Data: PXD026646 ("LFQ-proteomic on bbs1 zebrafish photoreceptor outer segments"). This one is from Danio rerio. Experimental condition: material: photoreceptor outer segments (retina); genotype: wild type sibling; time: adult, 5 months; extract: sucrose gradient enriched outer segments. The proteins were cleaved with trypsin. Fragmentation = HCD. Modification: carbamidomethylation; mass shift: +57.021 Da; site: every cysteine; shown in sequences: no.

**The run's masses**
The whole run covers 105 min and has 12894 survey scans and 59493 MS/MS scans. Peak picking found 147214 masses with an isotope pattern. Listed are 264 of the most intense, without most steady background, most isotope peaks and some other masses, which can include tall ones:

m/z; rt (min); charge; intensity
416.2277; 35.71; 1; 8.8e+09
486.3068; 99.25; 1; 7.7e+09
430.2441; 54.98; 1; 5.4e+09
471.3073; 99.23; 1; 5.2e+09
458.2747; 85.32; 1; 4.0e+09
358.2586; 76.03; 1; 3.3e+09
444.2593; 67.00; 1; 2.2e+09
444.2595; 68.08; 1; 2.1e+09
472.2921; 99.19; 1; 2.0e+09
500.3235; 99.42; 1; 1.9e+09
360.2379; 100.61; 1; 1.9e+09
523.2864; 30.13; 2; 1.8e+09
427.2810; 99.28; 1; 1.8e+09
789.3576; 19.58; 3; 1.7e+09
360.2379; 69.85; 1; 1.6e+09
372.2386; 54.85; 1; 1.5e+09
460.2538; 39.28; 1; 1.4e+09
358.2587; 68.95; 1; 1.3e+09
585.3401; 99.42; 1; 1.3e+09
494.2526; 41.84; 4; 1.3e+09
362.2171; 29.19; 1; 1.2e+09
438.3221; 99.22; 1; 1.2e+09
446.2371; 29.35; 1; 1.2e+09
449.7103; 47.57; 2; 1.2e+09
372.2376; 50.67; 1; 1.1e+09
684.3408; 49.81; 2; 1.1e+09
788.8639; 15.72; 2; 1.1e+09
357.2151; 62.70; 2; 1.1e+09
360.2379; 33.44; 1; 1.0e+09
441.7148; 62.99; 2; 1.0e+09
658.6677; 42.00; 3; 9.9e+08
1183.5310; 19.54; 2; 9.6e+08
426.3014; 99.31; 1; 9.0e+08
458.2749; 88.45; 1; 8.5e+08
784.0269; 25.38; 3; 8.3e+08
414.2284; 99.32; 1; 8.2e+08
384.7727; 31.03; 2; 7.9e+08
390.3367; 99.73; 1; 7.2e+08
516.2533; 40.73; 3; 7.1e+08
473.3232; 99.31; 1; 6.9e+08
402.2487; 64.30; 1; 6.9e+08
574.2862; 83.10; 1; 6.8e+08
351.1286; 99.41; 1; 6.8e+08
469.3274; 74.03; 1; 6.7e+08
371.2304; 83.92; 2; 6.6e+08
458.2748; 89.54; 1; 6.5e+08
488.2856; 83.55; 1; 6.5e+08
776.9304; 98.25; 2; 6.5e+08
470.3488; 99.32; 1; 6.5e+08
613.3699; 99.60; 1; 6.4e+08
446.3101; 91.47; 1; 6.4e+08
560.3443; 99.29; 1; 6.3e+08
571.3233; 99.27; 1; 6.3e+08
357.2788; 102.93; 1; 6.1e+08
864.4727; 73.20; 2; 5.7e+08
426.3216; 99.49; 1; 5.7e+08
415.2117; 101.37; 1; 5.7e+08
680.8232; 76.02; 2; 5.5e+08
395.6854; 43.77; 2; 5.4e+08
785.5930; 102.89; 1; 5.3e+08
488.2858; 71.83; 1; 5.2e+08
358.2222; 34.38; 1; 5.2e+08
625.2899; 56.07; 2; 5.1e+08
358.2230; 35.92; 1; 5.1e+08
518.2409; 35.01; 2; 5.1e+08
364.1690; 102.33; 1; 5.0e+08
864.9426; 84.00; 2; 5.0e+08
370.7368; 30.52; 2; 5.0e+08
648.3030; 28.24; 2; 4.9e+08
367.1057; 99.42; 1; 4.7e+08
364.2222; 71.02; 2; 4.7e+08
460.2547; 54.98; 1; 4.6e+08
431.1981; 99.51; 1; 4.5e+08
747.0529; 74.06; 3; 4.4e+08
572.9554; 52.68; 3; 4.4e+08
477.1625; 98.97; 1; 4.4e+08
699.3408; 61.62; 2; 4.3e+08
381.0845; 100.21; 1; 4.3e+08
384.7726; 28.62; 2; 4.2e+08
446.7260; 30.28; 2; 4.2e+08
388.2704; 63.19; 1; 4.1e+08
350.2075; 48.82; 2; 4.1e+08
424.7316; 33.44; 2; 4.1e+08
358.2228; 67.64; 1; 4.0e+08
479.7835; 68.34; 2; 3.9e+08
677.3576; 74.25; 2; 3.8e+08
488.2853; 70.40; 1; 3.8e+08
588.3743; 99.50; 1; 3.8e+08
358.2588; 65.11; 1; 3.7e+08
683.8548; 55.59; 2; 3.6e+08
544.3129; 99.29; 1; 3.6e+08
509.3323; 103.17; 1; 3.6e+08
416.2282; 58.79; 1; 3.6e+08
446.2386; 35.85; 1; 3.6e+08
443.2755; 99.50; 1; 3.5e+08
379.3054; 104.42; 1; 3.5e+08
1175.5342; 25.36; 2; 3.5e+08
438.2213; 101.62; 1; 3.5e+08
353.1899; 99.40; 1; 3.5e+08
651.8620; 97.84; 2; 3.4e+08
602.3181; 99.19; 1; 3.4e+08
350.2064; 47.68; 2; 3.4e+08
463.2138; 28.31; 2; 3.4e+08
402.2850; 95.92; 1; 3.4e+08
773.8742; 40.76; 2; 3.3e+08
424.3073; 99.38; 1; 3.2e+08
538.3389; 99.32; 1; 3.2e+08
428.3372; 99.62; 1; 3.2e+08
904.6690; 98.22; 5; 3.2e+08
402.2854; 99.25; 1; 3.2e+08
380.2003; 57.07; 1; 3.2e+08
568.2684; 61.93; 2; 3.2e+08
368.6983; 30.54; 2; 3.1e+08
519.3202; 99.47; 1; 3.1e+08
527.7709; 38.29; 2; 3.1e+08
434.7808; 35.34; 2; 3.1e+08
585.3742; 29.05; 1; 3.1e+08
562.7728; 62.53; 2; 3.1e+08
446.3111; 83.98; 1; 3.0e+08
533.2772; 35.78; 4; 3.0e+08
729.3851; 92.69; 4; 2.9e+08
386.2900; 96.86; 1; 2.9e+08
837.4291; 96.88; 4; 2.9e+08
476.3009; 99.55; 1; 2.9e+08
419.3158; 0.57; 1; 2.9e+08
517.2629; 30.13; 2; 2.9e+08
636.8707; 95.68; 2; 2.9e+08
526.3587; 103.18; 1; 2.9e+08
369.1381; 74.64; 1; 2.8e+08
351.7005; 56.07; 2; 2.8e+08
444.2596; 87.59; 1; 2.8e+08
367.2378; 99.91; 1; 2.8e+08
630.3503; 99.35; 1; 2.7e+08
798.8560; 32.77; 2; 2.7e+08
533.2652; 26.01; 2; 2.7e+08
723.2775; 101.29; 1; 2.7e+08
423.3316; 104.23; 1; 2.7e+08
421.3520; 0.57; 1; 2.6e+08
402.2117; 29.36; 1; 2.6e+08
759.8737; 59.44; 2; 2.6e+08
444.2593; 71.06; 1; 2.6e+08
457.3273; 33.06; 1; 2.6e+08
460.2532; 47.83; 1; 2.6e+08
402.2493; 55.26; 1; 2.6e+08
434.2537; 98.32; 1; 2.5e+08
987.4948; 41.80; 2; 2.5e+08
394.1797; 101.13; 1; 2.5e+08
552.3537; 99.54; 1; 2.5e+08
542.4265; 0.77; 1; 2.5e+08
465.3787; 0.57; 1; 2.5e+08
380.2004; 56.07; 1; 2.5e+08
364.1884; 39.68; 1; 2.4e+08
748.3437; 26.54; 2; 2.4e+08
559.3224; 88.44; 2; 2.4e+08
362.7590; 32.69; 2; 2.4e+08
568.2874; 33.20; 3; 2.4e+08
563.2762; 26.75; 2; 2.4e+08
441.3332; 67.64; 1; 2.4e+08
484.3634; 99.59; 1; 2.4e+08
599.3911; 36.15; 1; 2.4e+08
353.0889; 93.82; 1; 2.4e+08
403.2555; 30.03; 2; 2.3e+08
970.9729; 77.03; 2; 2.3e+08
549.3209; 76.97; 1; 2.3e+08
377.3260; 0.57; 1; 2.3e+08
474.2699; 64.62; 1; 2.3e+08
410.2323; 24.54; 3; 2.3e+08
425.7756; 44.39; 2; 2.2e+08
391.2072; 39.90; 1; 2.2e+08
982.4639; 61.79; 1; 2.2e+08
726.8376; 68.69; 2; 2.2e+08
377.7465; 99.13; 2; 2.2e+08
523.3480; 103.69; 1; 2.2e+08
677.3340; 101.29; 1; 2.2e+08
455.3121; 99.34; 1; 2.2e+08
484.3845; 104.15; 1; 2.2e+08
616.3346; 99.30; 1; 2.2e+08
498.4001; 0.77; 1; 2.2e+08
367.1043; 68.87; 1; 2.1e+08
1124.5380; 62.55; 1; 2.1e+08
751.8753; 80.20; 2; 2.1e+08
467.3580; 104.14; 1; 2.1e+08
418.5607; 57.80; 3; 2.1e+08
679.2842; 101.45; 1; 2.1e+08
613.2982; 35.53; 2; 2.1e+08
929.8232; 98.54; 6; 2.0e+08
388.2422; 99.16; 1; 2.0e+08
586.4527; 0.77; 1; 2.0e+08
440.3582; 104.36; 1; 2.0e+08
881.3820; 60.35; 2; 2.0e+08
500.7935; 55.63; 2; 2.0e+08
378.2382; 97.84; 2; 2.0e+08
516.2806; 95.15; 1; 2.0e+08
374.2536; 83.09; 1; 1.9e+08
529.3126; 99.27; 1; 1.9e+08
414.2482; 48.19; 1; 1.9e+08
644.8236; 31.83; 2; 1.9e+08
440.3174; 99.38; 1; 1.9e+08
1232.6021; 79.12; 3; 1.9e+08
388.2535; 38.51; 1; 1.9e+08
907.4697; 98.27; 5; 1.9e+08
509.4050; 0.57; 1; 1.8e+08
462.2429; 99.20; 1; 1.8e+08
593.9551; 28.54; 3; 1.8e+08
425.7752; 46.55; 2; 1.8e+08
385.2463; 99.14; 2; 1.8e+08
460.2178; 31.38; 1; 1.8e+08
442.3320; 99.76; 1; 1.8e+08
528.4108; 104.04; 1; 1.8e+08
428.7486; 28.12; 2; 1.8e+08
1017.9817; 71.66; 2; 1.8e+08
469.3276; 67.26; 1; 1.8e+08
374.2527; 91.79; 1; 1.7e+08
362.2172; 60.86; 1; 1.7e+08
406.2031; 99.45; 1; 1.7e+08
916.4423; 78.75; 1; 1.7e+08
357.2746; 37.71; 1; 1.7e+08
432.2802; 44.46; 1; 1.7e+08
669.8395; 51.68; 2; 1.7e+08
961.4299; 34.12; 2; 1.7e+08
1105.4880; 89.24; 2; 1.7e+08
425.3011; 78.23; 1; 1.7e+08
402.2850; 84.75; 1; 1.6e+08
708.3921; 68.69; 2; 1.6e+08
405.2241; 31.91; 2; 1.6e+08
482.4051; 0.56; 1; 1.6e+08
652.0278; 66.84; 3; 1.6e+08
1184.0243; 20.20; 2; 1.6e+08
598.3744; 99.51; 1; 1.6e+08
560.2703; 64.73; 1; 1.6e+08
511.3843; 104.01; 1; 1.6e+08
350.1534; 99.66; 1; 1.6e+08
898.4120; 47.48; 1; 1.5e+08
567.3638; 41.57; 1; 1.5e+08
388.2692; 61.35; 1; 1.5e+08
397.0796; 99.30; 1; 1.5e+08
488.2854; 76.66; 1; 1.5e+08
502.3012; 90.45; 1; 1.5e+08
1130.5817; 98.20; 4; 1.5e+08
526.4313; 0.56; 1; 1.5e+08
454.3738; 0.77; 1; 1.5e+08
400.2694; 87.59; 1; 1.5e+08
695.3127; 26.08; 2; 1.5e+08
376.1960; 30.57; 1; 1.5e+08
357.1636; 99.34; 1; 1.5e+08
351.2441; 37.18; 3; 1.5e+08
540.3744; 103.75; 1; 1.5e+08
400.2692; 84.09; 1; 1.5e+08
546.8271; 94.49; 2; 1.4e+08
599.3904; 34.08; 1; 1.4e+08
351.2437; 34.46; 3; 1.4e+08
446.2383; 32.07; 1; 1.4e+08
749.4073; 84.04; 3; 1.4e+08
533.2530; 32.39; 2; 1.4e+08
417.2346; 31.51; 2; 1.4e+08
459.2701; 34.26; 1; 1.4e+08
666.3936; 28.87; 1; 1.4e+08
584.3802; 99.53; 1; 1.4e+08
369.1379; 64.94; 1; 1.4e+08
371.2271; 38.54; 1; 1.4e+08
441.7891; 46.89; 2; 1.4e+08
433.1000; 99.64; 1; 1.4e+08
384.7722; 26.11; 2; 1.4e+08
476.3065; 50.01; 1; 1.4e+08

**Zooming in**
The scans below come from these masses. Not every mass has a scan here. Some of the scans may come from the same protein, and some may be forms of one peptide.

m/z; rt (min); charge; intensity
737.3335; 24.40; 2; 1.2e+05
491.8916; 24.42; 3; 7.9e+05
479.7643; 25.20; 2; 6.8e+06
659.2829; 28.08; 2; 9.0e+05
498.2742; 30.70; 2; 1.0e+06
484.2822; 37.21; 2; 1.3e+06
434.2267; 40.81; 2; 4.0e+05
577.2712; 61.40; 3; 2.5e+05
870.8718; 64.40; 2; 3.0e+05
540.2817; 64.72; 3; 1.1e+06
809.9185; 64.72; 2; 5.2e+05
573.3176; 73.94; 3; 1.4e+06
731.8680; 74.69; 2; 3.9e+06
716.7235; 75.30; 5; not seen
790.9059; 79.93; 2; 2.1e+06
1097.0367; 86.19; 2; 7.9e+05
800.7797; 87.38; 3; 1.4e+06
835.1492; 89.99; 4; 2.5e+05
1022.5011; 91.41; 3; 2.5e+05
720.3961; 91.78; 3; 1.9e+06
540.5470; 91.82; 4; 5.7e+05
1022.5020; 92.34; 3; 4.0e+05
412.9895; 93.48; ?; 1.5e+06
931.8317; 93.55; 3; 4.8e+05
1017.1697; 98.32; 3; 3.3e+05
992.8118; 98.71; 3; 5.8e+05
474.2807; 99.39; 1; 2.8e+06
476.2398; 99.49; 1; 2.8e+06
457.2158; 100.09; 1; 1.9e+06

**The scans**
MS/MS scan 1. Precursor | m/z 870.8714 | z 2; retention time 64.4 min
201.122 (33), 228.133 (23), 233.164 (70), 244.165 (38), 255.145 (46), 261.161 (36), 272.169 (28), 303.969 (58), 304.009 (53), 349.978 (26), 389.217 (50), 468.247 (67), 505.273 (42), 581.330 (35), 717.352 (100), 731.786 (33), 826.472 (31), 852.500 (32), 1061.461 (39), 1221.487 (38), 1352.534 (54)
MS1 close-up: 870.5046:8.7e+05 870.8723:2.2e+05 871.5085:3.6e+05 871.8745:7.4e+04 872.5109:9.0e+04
Peak assignments:
mz,ion
244.165,y2+ +PK
505.273,y4+ +FN
717.352,y6+ +PD
1061.461,y9+ +NDD
1221.487,y10+ +C
1352.534,y11+ +M
261.161,b2+ +FL
389.217,b3+ +Q
731.786,y12-H2O++
233.164,a2+
Candidate peptides:
1) FLQMCNDDPDFNPK	99%
From: 2-oxoglutarate dehydrogenase complex component E1 (ogdha, A0A8M2BJT5)

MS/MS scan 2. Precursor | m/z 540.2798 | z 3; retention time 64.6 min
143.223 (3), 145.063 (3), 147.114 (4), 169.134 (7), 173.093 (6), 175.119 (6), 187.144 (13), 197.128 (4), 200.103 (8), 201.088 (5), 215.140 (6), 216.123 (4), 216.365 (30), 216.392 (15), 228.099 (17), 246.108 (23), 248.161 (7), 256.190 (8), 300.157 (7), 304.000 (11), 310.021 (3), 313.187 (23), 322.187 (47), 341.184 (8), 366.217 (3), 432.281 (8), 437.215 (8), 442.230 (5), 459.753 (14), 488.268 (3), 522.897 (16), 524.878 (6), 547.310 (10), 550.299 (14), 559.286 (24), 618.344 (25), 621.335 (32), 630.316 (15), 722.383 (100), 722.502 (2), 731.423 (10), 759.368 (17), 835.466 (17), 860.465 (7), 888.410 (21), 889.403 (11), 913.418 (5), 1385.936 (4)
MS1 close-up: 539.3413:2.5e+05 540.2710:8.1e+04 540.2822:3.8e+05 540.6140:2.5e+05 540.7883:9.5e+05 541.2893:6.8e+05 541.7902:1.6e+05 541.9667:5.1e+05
Peak assignments:
mz,ion
147.114,y1+ +K
248.161,y2+ +T
432.281,y4+ +LA
547.310,y5+ +D
618.344,y6+ +A
731.423,y7+ +L
366.217,y7++
860.465,y8+ +E
559.286,b5+
630.316,b6+ +A
759.368,b7+ +E
888.410,b8+ +E
300.157,int(LAD)
Candidate peptides:
1) RSLSDAEELADLATK	99%
From: Nucleoside diphosphate kinase (nme3, A0AB13A8P8)
Likely interfering peptide: SGTITALDFR (2+, m/z 540.79): y1+ 175.119, b3+ 246.108, y2+ 322.187, y3+ 437.215, y4+ 550.299, y5+ 621.335, y6+ 722.383, y7+ 835.466

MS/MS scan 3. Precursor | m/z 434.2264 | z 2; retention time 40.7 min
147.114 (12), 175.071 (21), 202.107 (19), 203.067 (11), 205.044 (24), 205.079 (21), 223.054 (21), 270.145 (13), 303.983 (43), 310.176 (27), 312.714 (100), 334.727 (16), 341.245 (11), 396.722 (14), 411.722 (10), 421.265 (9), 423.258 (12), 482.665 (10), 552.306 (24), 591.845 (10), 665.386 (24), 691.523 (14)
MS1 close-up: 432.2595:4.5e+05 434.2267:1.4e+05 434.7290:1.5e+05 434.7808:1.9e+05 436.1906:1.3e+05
Peak assignments:
mz,ion
147.114,y1+ +K
310.176,y2+ +Y
423.258,y3+ +I
552.306,y4+ +E
665.386,y5+ +L
203.067,b2+ +DS
175.071,a2+
Candidate peptides:
1) DSLEIYK	99%
From: Clathrin coat assembly protein AP180 (snap91b, A0A286Y9N9)

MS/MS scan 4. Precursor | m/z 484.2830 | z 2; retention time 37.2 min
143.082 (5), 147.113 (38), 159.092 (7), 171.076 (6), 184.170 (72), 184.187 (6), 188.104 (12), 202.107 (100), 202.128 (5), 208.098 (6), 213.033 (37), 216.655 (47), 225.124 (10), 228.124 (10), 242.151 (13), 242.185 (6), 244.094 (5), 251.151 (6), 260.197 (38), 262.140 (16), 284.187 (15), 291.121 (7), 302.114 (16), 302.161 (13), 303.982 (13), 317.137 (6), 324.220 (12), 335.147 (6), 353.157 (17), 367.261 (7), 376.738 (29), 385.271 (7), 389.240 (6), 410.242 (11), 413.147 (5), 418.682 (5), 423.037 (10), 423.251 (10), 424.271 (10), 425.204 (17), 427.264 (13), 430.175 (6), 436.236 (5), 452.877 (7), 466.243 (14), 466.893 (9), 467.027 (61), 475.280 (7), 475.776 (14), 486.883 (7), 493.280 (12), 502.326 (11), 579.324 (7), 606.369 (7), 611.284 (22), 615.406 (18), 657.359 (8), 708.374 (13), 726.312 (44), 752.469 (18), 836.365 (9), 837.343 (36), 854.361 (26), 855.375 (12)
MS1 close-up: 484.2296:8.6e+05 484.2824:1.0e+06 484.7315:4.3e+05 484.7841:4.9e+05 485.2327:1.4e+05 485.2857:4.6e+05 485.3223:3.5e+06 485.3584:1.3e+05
Peak assignments:
mz,ion
147.113,y1+ +K
260.197,y2+ +L
389.240,y3+ +E
502.326,y4+ +L
615.406,y5+ +L
752.469,y6+ +H
376.738,y6++
427.264,y7++ +T
353.157,b3+ +NTH
466.243,b4+ +L
579.324,b5+ +L
708.374,b6+ +E
242.185,y2-H2O+
335.147,b3-H2O+
188.104,a2+
475.280,parent-H2O++
475.776,parent-NH3++
493.280,int(HLLE)
Candidate peptides:
1) NTHLLELK	99%
From: 2-oxoglutarate dehydrogenase complex component E1 (ogdha, A0A8M2BJT5)

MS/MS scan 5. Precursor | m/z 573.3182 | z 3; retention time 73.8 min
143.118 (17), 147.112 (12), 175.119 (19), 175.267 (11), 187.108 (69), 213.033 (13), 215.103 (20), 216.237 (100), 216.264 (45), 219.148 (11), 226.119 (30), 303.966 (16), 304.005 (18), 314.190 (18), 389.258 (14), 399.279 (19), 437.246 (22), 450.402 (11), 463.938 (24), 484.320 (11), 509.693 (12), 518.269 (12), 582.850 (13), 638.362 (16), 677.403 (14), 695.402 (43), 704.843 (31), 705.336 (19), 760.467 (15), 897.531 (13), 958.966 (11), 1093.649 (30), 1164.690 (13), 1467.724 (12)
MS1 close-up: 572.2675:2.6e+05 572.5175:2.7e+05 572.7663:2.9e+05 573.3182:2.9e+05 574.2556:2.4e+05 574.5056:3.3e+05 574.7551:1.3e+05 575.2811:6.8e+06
Peak assignments:
mz,ion
175.119,y1+ +R
484.320,y4+ +VIP
760.467,y6+ +YL
897.531,y7+ +H
1093.649,y9+ +PV
1164.690,y10+ +A
582.850,y10++
695.402,y12++ +PQ
463.938,y12+++
215.103,b2+ +DV
638.362,y11-NH3++
187.108,a2+
Candidate peptides:
1) DVNPQAPVHYLVIPR	99%
From: Hint2 protein (hint2, A3KP93)

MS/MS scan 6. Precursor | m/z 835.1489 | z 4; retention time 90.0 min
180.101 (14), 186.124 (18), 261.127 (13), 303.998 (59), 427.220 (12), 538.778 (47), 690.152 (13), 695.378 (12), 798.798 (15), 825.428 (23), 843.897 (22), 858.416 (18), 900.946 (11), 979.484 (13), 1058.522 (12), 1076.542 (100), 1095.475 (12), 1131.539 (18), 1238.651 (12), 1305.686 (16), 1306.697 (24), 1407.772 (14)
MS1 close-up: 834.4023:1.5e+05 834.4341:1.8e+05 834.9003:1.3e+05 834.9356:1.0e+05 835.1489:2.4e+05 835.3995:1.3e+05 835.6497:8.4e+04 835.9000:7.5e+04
Peak assignments:
mz,ion
979.484,y9+
1076.542,y10+ +P
538.778,y10++
858.416,b8+
1238.651,b12+
843.897,b16++
1058.522,y10-H2O+
261.127,int(IM(+15.99))
Candidate peptides:
1) GHHVAQLDPLGIM(+15.99)DADLDSCVPTDIITSSDK selected as M+1	60%
From: 2-oxoglutarate dehydrogenase complex component E1 (ogdha, A0A8M2BJT5), if the peptide is right

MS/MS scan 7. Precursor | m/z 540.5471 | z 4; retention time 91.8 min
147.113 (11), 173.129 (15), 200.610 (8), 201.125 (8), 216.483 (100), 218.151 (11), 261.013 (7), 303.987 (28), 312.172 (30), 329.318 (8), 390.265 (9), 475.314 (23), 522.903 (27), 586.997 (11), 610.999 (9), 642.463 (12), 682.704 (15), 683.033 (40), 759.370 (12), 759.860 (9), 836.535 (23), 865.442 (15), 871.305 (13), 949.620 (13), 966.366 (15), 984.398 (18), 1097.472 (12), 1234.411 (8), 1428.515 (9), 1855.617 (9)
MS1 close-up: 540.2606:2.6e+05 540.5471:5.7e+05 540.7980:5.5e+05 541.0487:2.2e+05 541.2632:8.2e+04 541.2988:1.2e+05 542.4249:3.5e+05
Peak assignments:
mz,ion
147.113,y1+ +K
218.151,y2+ +A
642.463,y6+
390.265,y7++ +H
836.535,y8+ +G
949.620,y9+ +L
475.314,y9++
586.997,y16+++
682.704,y19+++ +SEA
201.125,b2+ +IS
984.398,b9+
1097.472,b10+ +L
759.370,b14++
966.366,b9-H2O+
173.129,a2+
Candidate peptides:
1) ISEAHDEDSLILGHLLVVAK	99%
From: Hint2 protein (hint2, A3KP93)

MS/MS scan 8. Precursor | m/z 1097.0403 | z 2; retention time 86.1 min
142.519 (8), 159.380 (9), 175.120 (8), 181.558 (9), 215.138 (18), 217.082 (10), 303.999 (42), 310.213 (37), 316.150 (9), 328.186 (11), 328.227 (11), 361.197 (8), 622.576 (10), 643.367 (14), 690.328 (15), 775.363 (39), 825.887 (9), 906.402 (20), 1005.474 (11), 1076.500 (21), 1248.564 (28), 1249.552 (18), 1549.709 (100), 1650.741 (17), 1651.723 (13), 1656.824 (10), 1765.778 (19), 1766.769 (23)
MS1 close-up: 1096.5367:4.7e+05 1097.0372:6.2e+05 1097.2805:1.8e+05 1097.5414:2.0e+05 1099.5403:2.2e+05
Peak assignments:
mz,ion
175.120,y1+ +R
361.197,y2+ +W
906.402,y7+
1005.474,y8+ +V
1076.500,y9+ +A
1248.564,y11+ +GD
1549.709,y14+ +PGF
775.363,y14++
1650.741,y15+ +T
825.887,y15++
1765.778,y16+ +D
215.138,b2+ +LT
328.227,b3+ +I
643.367,b6+ +VDT
310.213,b3-H2O+
217.082,int(DT)
316.150,int(VDT)
328.186,int(IVD)
1766.769,y16+ 13C
Candidate peptides:
1) LTIVDTPGFGDAVNNTESWR selected as M+1	99%
From: Septin (septin5b, A0A8M9PTI3)

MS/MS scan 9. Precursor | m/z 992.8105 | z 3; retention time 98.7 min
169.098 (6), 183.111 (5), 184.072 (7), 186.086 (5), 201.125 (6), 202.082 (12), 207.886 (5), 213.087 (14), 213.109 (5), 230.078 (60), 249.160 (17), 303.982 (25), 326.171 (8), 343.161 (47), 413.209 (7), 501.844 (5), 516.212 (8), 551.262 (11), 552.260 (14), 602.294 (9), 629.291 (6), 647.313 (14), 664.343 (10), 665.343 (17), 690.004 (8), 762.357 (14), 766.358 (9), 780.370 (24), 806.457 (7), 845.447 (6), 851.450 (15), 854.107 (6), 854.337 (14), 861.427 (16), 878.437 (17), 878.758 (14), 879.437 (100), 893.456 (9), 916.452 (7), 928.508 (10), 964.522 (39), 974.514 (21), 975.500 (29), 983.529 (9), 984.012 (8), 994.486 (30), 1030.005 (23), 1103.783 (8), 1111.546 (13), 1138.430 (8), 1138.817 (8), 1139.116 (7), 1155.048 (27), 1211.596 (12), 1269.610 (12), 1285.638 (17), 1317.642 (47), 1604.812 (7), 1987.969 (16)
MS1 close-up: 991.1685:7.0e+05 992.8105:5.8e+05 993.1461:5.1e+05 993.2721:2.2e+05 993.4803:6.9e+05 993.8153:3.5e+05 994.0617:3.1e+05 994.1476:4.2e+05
Peak assignments:
mz,ion
1987.969,y18+
994.486,y18++
1030.005,y19++ +A
1111.546,y20++ +Y
1155.048,y21++ +S
1211.596,y22++ +I
1317.642,y24++ +PD
878.758,y24+++
916.452,y25+++ +I
230.078,b2+ +ND
343.161,b3+ +I
629.291,y11-NH3++
1285.638,y24-CH4SO++
202.082,a2+
326.171,int(DIP)
Candidate peptides:
1) NDIPDISYAPSSILESLETHM(+15.99)NSLEGK	90%
From: Clathrin coat assembly protein AP180 (snap91b, A0A286Y9N9)

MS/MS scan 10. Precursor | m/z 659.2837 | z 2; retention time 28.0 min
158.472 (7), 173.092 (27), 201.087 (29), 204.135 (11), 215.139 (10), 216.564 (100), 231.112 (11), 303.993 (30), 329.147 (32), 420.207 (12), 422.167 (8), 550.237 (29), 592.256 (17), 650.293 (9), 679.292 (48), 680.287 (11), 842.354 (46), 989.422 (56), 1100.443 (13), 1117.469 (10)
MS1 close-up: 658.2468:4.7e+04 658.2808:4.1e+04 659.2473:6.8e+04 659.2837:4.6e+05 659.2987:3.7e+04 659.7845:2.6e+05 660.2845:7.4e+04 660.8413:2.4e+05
Peak assignments:
mz,ion
204.135,y2+ +GK
420.207,y4+ +TD
592.256,y6+ +GD
679.292,y7+ +S
842.354,y8+ +Y
989.422,y9+ +F
201.087,b2+ +AE
329.147,b3+ +Q
550.237,y10-H2O++
173.092,a2+
Candidate peptides:
1) AEQFYSGDTDGK	99%
From: 2-oxoglutarate dehydrogenase complex component E1 (ogdha, A0A8M2BJT5)

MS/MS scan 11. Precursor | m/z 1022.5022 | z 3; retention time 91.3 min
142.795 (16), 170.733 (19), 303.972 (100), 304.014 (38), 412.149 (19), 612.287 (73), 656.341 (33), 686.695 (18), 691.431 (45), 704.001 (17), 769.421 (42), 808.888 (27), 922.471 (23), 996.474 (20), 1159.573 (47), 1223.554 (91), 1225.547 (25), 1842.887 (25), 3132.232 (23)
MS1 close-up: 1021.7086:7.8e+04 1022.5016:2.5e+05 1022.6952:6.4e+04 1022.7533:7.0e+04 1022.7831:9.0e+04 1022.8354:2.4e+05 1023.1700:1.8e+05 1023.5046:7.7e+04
Peak assignments:
mz,ion
1223.554,y10+
612.287,y10++
656.341,b5+
769.421,b6+ +I
1842.887,b16+
1159.573,y10-CH4SO+
Candidate peptides:
1) HLEYLISTTNETNVNIPQM(+15.99)ADTLFER	60%
From: Clathrin coat assembly protein AP180 (snap91b, A0A286Y9N9), if the peptide is right

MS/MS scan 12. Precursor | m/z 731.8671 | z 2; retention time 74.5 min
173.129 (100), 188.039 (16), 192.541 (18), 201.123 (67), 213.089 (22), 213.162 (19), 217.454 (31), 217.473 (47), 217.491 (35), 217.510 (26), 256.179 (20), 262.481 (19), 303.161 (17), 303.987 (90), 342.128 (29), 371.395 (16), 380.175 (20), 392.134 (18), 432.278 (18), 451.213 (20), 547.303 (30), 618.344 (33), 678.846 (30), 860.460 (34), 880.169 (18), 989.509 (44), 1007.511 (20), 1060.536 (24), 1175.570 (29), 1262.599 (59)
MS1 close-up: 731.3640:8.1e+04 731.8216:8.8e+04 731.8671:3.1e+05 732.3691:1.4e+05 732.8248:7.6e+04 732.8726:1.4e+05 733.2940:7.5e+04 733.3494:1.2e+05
Against scan 2, this peptide measures about 156.10 Da lighter. Recurring here: that scan's y4+, y5+, y6+ and y8+.
Peak assignments:
mz,ion
432.278,y4+
547.303,y5+ +D
618.344,y6+ +A
860.460,y8+ +EL
989.509,y9+ +E
1060.536,y10+ +A
1175.570,y11+ +D
1262.599,y12+ +S
201.123,b2+ +SL
173.129,a2+
Candidate peptides:
1) SLSDAEELADLATK	99%
From: Nucleoside diphosphate kinase (nme3, A0AB13A8P8)

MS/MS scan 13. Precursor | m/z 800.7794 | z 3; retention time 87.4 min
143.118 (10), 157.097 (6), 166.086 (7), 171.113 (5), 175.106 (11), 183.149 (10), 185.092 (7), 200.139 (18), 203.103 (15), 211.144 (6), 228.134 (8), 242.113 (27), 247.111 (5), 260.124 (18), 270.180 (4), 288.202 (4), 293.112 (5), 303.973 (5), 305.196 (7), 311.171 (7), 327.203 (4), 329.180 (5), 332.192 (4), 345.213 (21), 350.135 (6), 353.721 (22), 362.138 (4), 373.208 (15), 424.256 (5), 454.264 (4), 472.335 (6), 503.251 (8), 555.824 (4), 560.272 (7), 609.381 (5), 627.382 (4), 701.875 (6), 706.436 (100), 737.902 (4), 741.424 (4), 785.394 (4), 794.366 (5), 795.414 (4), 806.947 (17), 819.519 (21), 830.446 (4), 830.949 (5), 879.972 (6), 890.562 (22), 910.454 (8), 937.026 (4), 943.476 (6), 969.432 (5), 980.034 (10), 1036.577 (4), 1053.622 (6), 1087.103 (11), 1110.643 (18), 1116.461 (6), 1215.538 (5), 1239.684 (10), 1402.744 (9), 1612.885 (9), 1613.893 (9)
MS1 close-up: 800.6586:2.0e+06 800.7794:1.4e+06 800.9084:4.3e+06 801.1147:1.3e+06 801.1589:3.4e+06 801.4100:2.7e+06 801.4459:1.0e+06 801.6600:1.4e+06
Peak assignments:
mz,ion
332.192,y3+ +QGK
627.382,y6+ +PVV
741.424,y7+ +N
737.902,y14++
879.972,y17++ +VAN
980.034,y19++ +SL
1036.577,y20++ +L
1087.103,y21++ +T
228.134,b2+ +NI
329.180,b3+ +T
830.446,b16++
311.171,b3-H2O+
424.256,b4-H2O+
200.139,a2+
830.949,b16++ 13C
Candidate peptides:
1) NITLSLVANPSHLEAVNPVVQGK	90%
From: 2-oxoglutarate dehydrogenase complex component E1 (ogdha, A0A8M2BJT5)
Likely interfering peptide: TTGIVM(+15.99)DSGDGVTHTVPIYEGYALPHAILR (4+, m/z 800.66): b2+ 203.103, b3+ 260.124, y2+ 288.202, b4+ 373.208, y5+ 609.381, y6+ 706.436, y7+ 819.519, y9+ 1053.622, y10+ 1110.643, y11+ 1239.684, y12+ 1402.744, y14+ 1612.885

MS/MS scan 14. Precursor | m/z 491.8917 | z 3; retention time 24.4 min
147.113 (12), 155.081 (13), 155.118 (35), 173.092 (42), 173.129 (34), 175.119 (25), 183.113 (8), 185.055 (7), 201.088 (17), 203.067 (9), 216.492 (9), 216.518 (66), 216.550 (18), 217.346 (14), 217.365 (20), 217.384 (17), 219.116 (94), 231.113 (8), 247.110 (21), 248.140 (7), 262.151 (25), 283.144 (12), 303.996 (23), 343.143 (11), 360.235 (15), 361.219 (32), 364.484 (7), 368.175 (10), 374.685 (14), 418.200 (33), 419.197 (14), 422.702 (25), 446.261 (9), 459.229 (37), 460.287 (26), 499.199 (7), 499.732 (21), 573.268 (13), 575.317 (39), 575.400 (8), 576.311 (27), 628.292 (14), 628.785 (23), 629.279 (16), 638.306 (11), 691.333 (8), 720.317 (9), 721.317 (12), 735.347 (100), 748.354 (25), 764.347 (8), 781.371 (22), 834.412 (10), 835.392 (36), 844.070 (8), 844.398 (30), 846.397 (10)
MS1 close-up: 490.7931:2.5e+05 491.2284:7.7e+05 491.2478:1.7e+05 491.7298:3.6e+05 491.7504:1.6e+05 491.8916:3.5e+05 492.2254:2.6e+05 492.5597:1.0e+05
Relative to scan 10, the neutral mass is about 156.10 Da heavier. Shared peaks include that scan's b2+. Moved by the same mass: scan 10's y2+ to 360.235 (y3+ here), y4+ to 576.311 (y5+ here), y6+ to 748.354 (y7+ here), y7+ to 835.392 (y8+ here).
Peak assignments:
mz,ion
175.119,y1+ +R
360.235,y3+ +GK
576.311,y5+ +TD
691.333,y6+ +D
748.354,y7+ +G
374.685,y7++
835.392,y8+ +S
418.200,y8++
499.732,y9++ +Y
573.268,y10++ +F
201.088,b2+ +AE
628.292,y11-H2O++
628.785,y11-NH3++
173.092,a2+
Candidate peptides:
1) AEQFYSGDTDGKR	99%
From: 2-oxoglutarate dehydrogenase complex component E1 (ogdha, A0A8M2BJT5)

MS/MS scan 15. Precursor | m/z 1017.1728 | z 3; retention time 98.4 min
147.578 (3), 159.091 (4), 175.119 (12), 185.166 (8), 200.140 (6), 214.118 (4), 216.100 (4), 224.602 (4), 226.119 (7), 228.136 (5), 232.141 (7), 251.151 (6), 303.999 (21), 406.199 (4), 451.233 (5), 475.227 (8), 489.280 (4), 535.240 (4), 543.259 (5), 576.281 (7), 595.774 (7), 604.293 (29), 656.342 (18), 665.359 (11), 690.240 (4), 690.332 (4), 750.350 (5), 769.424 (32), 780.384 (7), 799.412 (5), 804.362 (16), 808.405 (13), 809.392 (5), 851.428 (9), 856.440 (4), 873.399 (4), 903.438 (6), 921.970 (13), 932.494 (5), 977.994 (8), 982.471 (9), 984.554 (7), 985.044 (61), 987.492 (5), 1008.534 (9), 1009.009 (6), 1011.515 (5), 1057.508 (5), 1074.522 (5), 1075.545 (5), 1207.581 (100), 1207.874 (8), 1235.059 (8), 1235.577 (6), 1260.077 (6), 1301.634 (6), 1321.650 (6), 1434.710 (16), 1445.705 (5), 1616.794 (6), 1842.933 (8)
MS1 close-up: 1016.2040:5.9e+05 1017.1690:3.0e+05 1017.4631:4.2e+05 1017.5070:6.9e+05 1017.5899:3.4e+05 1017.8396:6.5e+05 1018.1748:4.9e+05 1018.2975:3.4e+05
Peak assignments:
mz,ion
175.119,y1+ +R
451.233,y3+ +FE
226.119,y3++
665.359,y5+ +TL
780.384,y6+ +D
851.428,y7+ +A
982.471,y8+ +M
1207.581,y10+ +PQ
604.293,y10++
1434.710,y12+ +NI
251.151,b2+ +HL
543.259,b4+ +EY
656.342,b5+ +L
769.424,b6+ +I
1301.634,b11+
808.405,b14++ +TNV
1842.933,b16+ +NI
921.970,b16++
595.774,y10-NH3++
750.350,b13-NH3++
200.140,int(NI-CO)
214.118,int(NV)
216.100,int(TN)
228.136,int(NI)
406.199,int(LEY)
Candidate peptides:
1) HLEYLISTTNETNVNIPQMADTLFER	99%
From: Clathrin coat assembly protein AP180 (snap91b, A0A286Y9N9)

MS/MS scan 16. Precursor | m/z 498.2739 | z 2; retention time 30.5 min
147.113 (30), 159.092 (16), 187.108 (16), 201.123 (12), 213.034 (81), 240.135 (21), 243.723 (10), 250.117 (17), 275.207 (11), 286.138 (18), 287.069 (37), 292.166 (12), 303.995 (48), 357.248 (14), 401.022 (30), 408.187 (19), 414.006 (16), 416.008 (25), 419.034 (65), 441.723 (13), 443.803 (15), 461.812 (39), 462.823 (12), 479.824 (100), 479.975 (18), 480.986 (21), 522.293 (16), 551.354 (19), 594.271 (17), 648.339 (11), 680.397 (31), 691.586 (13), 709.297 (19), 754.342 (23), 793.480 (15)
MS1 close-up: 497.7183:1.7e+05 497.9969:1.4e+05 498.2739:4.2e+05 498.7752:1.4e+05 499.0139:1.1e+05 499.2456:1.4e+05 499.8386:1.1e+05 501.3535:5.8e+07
Against scan 3, the neutral mass is about 128.10 Da heavier. Shared peaks include scan 3's y1+. Shifted by that mass: scan 3's y3+ to 551.354 (y4+ here), y4+ to 680.397 (y5+ here), y5+ to 793.480 (y6+ here).
Peak assignments:
mz,ion
147.113,y1+ +K
275.207,y2+ +K
551.354,y4+ +IY
680.397,y5+ +E
793.480,y6+ +L
Candidate peptides:
1) DSLEIYKK	90%
From: Clathrin coat assembly protein AP180 (snap91b, A0A286Y9N9)

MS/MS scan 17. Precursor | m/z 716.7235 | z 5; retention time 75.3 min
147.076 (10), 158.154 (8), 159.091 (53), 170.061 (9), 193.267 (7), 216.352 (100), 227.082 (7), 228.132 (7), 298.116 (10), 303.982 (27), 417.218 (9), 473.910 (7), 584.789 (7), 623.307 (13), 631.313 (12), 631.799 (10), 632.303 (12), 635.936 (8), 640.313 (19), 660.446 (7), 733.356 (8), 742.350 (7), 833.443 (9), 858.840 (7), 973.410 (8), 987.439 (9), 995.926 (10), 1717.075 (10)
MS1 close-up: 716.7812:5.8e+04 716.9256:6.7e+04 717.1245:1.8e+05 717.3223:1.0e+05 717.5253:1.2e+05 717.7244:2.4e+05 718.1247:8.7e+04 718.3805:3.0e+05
Peak assignments: none made
Candidate peptides: none found

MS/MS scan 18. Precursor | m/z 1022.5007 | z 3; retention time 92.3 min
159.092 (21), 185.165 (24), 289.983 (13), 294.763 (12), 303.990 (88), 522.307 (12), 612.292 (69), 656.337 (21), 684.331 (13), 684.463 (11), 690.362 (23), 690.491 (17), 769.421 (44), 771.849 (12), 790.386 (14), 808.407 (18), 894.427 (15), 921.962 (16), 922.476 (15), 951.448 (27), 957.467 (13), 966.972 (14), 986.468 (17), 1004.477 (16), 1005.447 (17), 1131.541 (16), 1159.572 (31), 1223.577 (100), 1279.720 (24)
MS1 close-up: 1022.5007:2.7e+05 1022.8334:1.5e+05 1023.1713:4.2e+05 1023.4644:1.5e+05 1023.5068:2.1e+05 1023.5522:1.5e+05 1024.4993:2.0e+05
Compared with scan 15, this peptide measures about 15.98 Da heavier. Shared peaks include that scan's b5+, b6+, b14++ and b16++. Moved by the same mass, divided by the ion's charge: that scan's y10+ to 1223.577, y10++ to 612.292.
Peak assignments:
mz,ion
1223.577,y10+
612.292,y10++
1004.477,y17++
656.337,b5+
769.421,b6+ +I
808.407,b14++
921.962,b16++ +NI
1159.572,y10-CH4SO+
Candidate peptides:
1) HLEYLISTTNETNVNIPQM(+15.99)ADTLFER	60%
From: Clathrin coat assembly protein AP180 (snap91b, A0A286Y9N9), if the peptide is right

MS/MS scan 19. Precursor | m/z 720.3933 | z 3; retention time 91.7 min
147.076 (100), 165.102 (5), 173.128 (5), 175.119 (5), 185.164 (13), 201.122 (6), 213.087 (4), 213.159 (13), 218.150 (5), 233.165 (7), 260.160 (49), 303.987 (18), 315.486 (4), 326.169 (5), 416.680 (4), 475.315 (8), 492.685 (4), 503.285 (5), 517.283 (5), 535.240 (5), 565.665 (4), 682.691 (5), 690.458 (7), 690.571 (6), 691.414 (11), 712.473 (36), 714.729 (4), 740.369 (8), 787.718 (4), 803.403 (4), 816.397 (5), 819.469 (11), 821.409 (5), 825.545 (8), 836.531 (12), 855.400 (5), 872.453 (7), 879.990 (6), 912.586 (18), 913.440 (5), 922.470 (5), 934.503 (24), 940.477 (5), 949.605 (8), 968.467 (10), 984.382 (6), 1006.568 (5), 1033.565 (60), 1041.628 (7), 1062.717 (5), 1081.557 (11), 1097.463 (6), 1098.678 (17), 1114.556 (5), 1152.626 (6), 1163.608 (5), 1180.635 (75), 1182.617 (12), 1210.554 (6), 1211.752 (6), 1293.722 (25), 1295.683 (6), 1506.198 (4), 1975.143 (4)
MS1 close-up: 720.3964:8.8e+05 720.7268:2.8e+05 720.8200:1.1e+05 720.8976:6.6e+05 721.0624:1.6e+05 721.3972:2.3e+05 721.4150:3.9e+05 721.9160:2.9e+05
Same neutral mass as scan 7, in a different charge state and at about the same time. The peaks in common include that scan's b2+, b9+, b10+, y2+, y8+, y9+ and y9++.
Peak assignments:
mz,ion
218.150,y2+ +AK
836.531,y8+
949.605,y9+ +L
475.315,y9++
1062.717,y10+ +I
879.990,y16++
201.122,b2+ +IS
984.382,b9+
1097.463,b10+ +L
1210.554,b11+ +I
872.453,b16++
173.128,a2+
714.729,parent-NH3+++
Candidate peptides:
1) ISEAHDEDSLILGHLLVVAK	90%
From: Hint2 protein (hint2, A3KP93)

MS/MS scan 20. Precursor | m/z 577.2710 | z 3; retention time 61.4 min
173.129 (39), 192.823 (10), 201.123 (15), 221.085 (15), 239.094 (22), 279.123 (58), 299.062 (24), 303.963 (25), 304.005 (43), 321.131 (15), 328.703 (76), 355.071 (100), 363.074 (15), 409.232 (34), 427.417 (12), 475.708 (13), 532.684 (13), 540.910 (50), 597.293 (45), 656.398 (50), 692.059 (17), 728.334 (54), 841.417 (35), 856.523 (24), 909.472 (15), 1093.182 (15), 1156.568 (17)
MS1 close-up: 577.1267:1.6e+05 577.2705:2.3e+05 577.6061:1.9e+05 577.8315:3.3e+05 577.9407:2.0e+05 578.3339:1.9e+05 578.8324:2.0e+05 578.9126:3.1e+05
Peak assignments:
mz,ion
409.232,y3+ +PHR
597.293,y5+ +GM
728.334,y6+ +M
841.417,y7+ +I
1156.568,y10+ +DTV
Candidate peptides:
1) SSENGVDTVIMGMPHR	90%
From: 2-oxoglutarate dehydrogenase complex component E1 (ogdha, A0A8M2BJT5)

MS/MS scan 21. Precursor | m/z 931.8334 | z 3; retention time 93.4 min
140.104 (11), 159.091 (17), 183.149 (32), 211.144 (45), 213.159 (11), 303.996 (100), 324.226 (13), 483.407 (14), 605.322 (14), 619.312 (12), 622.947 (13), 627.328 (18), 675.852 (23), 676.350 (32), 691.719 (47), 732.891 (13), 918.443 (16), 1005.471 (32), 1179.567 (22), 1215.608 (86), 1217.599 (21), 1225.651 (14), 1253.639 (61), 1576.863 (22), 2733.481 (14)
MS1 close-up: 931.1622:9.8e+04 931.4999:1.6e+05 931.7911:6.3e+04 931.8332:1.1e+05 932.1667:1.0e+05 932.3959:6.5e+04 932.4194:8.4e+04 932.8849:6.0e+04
Peak assignments:
mz,ion
918.443,y8+
1005.471,y9+ +S
1215.608,y11+ +PL
1253.639,b11+
627.328,b11++
675.852,b12++ +P
1576.863,b14+ +IL
1225.651,a11+
324.226,int(IPI)
676.350,b12++ 13C
Candidate peptides:
1) LTQDNRVESPIPILPLSTPDVETEK selected as M+2	90%
From: Septin (septin5b, A0A8M9PTI3)

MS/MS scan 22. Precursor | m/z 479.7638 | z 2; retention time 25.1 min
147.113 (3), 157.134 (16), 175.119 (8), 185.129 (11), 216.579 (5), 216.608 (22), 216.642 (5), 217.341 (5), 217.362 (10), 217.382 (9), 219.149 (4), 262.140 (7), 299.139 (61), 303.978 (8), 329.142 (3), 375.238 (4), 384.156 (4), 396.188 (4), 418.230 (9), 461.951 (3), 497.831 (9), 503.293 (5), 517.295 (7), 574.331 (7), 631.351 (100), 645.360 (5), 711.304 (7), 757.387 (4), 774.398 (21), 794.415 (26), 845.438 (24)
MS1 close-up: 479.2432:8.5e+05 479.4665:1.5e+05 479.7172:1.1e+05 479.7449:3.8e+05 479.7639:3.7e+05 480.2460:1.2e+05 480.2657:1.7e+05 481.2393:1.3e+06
Peak assignments:
mz,ion
147.113,y1+ +K
262.140,y2+ +D
418.230,y4+ +GV
517.295,y5+ +V
645.360,y6+ +Q
774.398,y7+ +E
845.438,y8+ +A
185.129,b2+ +IA
157.134,a2+
Candidate peptides:
1) IAEQVGVDK	99%
From: Clathrin coat assembly protein AP180 (snap91b, A0A286Y9N9)

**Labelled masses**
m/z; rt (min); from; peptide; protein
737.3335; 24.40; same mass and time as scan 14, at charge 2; AEQFYSGDTDGKR; ogdha
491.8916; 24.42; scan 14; AEQFYSGDTDGKR; ogdha
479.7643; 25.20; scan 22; IAEQVGVDK; snap91b
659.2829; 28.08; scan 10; AEQFYSGDTDGK; ogdha
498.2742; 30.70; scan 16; DSLEIYKK; snap91b
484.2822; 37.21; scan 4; NTHLLELK; ogdha
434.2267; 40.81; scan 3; DSLEIYK; snap91b
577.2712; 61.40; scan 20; SSENGVDTVIMGMPHR; ogdha
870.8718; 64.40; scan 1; FLQMCNDDPDFNPK; ogdha
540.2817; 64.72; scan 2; RSLSDAEELADLATK; nme3
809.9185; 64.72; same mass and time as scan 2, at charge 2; RSLSDAEELADLATK; nme3
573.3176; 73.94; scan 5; DVNPQAPVHYLVIPR; hint2
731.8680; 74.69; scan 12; SLSDAEELADLATK; nme3
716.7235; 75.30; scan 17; unassigned; -
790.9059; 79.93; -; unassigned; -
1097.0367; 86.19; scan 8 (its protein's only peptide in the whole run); LTIVDTPGFGDAVNNTESWR selected as M+1; septin5b (rests on one peptide)
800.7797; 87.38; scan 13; NITLSLVANPSHLEAVNPVVQGK; ogdha
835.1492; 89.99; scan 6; GHHVAQLDPLGIM(+15.99)DADLDSCVPTDIITSSDK selected as M+1 (uncertain); ogdha, if the peptide is right
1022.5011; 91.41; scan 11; HLEYLISTTNETNVNIPQM(+15.99)ADTLFER (uncertain); snap91b, if the peptide is right
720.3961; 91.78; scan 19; ISEAHDEDSLILGHLLVVAK; hint2
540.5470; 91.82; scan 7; ISEAHDEDSLILGHLLVVAK; hint2
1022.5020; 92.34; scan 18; HLEYLISTTNETNVNIPQM(+15.99)ADTLFER (uncertain); snap91b, if the peptide is right
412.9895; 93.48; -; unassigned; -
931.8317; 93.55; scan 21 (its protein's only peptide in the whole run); LTQDNRVESPIPILPLSTPDVETEK selected as M+2; septin5b (rests on one peptide)
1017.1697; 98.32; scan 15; HLEYLISTTNETNVNIPQMADTLFER; snap91b
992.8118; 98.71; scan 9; NDIPDISYAPSSILESLETHM(+15.99)NSLEGK; snap91b
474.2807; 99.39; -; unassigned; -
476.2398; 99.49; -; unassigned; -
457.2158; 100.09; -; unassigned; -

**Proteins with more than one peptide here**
- Scans 1, 4, 10, 13, 14 and 20: 6 peptides of 2-oxoglutarate dehydrogenase complex component E1 (ogdha, A0A8M2BJT5). These scans cover residues 329-344, 397-419, 422-434, 830-843 and 1031-1038 of its 1054 residues. Scan 6 may belong here too.
- Scans 2 and 12: 2 peptides of Nucleoside diphosphate kinase (nme3, A0AB13A8P8). These scans cover residues 5-19 of its 180 residues.
- Scans 3, 9, 15, 16 and 22: 5 peptides of Clathrin coat assembly protein AP180 (snap91b, A0A286Y9N9). These scans cover residues 41-66, 232-239 and 253-288 of its 545 residues. Scans 11 and 18 may belong here too.
- Scans 5, 7 and 19: 2 peptides of Hint2 protein (hint2, A3KP93). These scans cover residues 78-92 and 98-117 of its 161 residues.
- Scans 8 and 21: 2 peptides of Septin (septin5b, A0A8M9PTI3). These scans cover residues 102-121 and 318-342 of its 370 residues.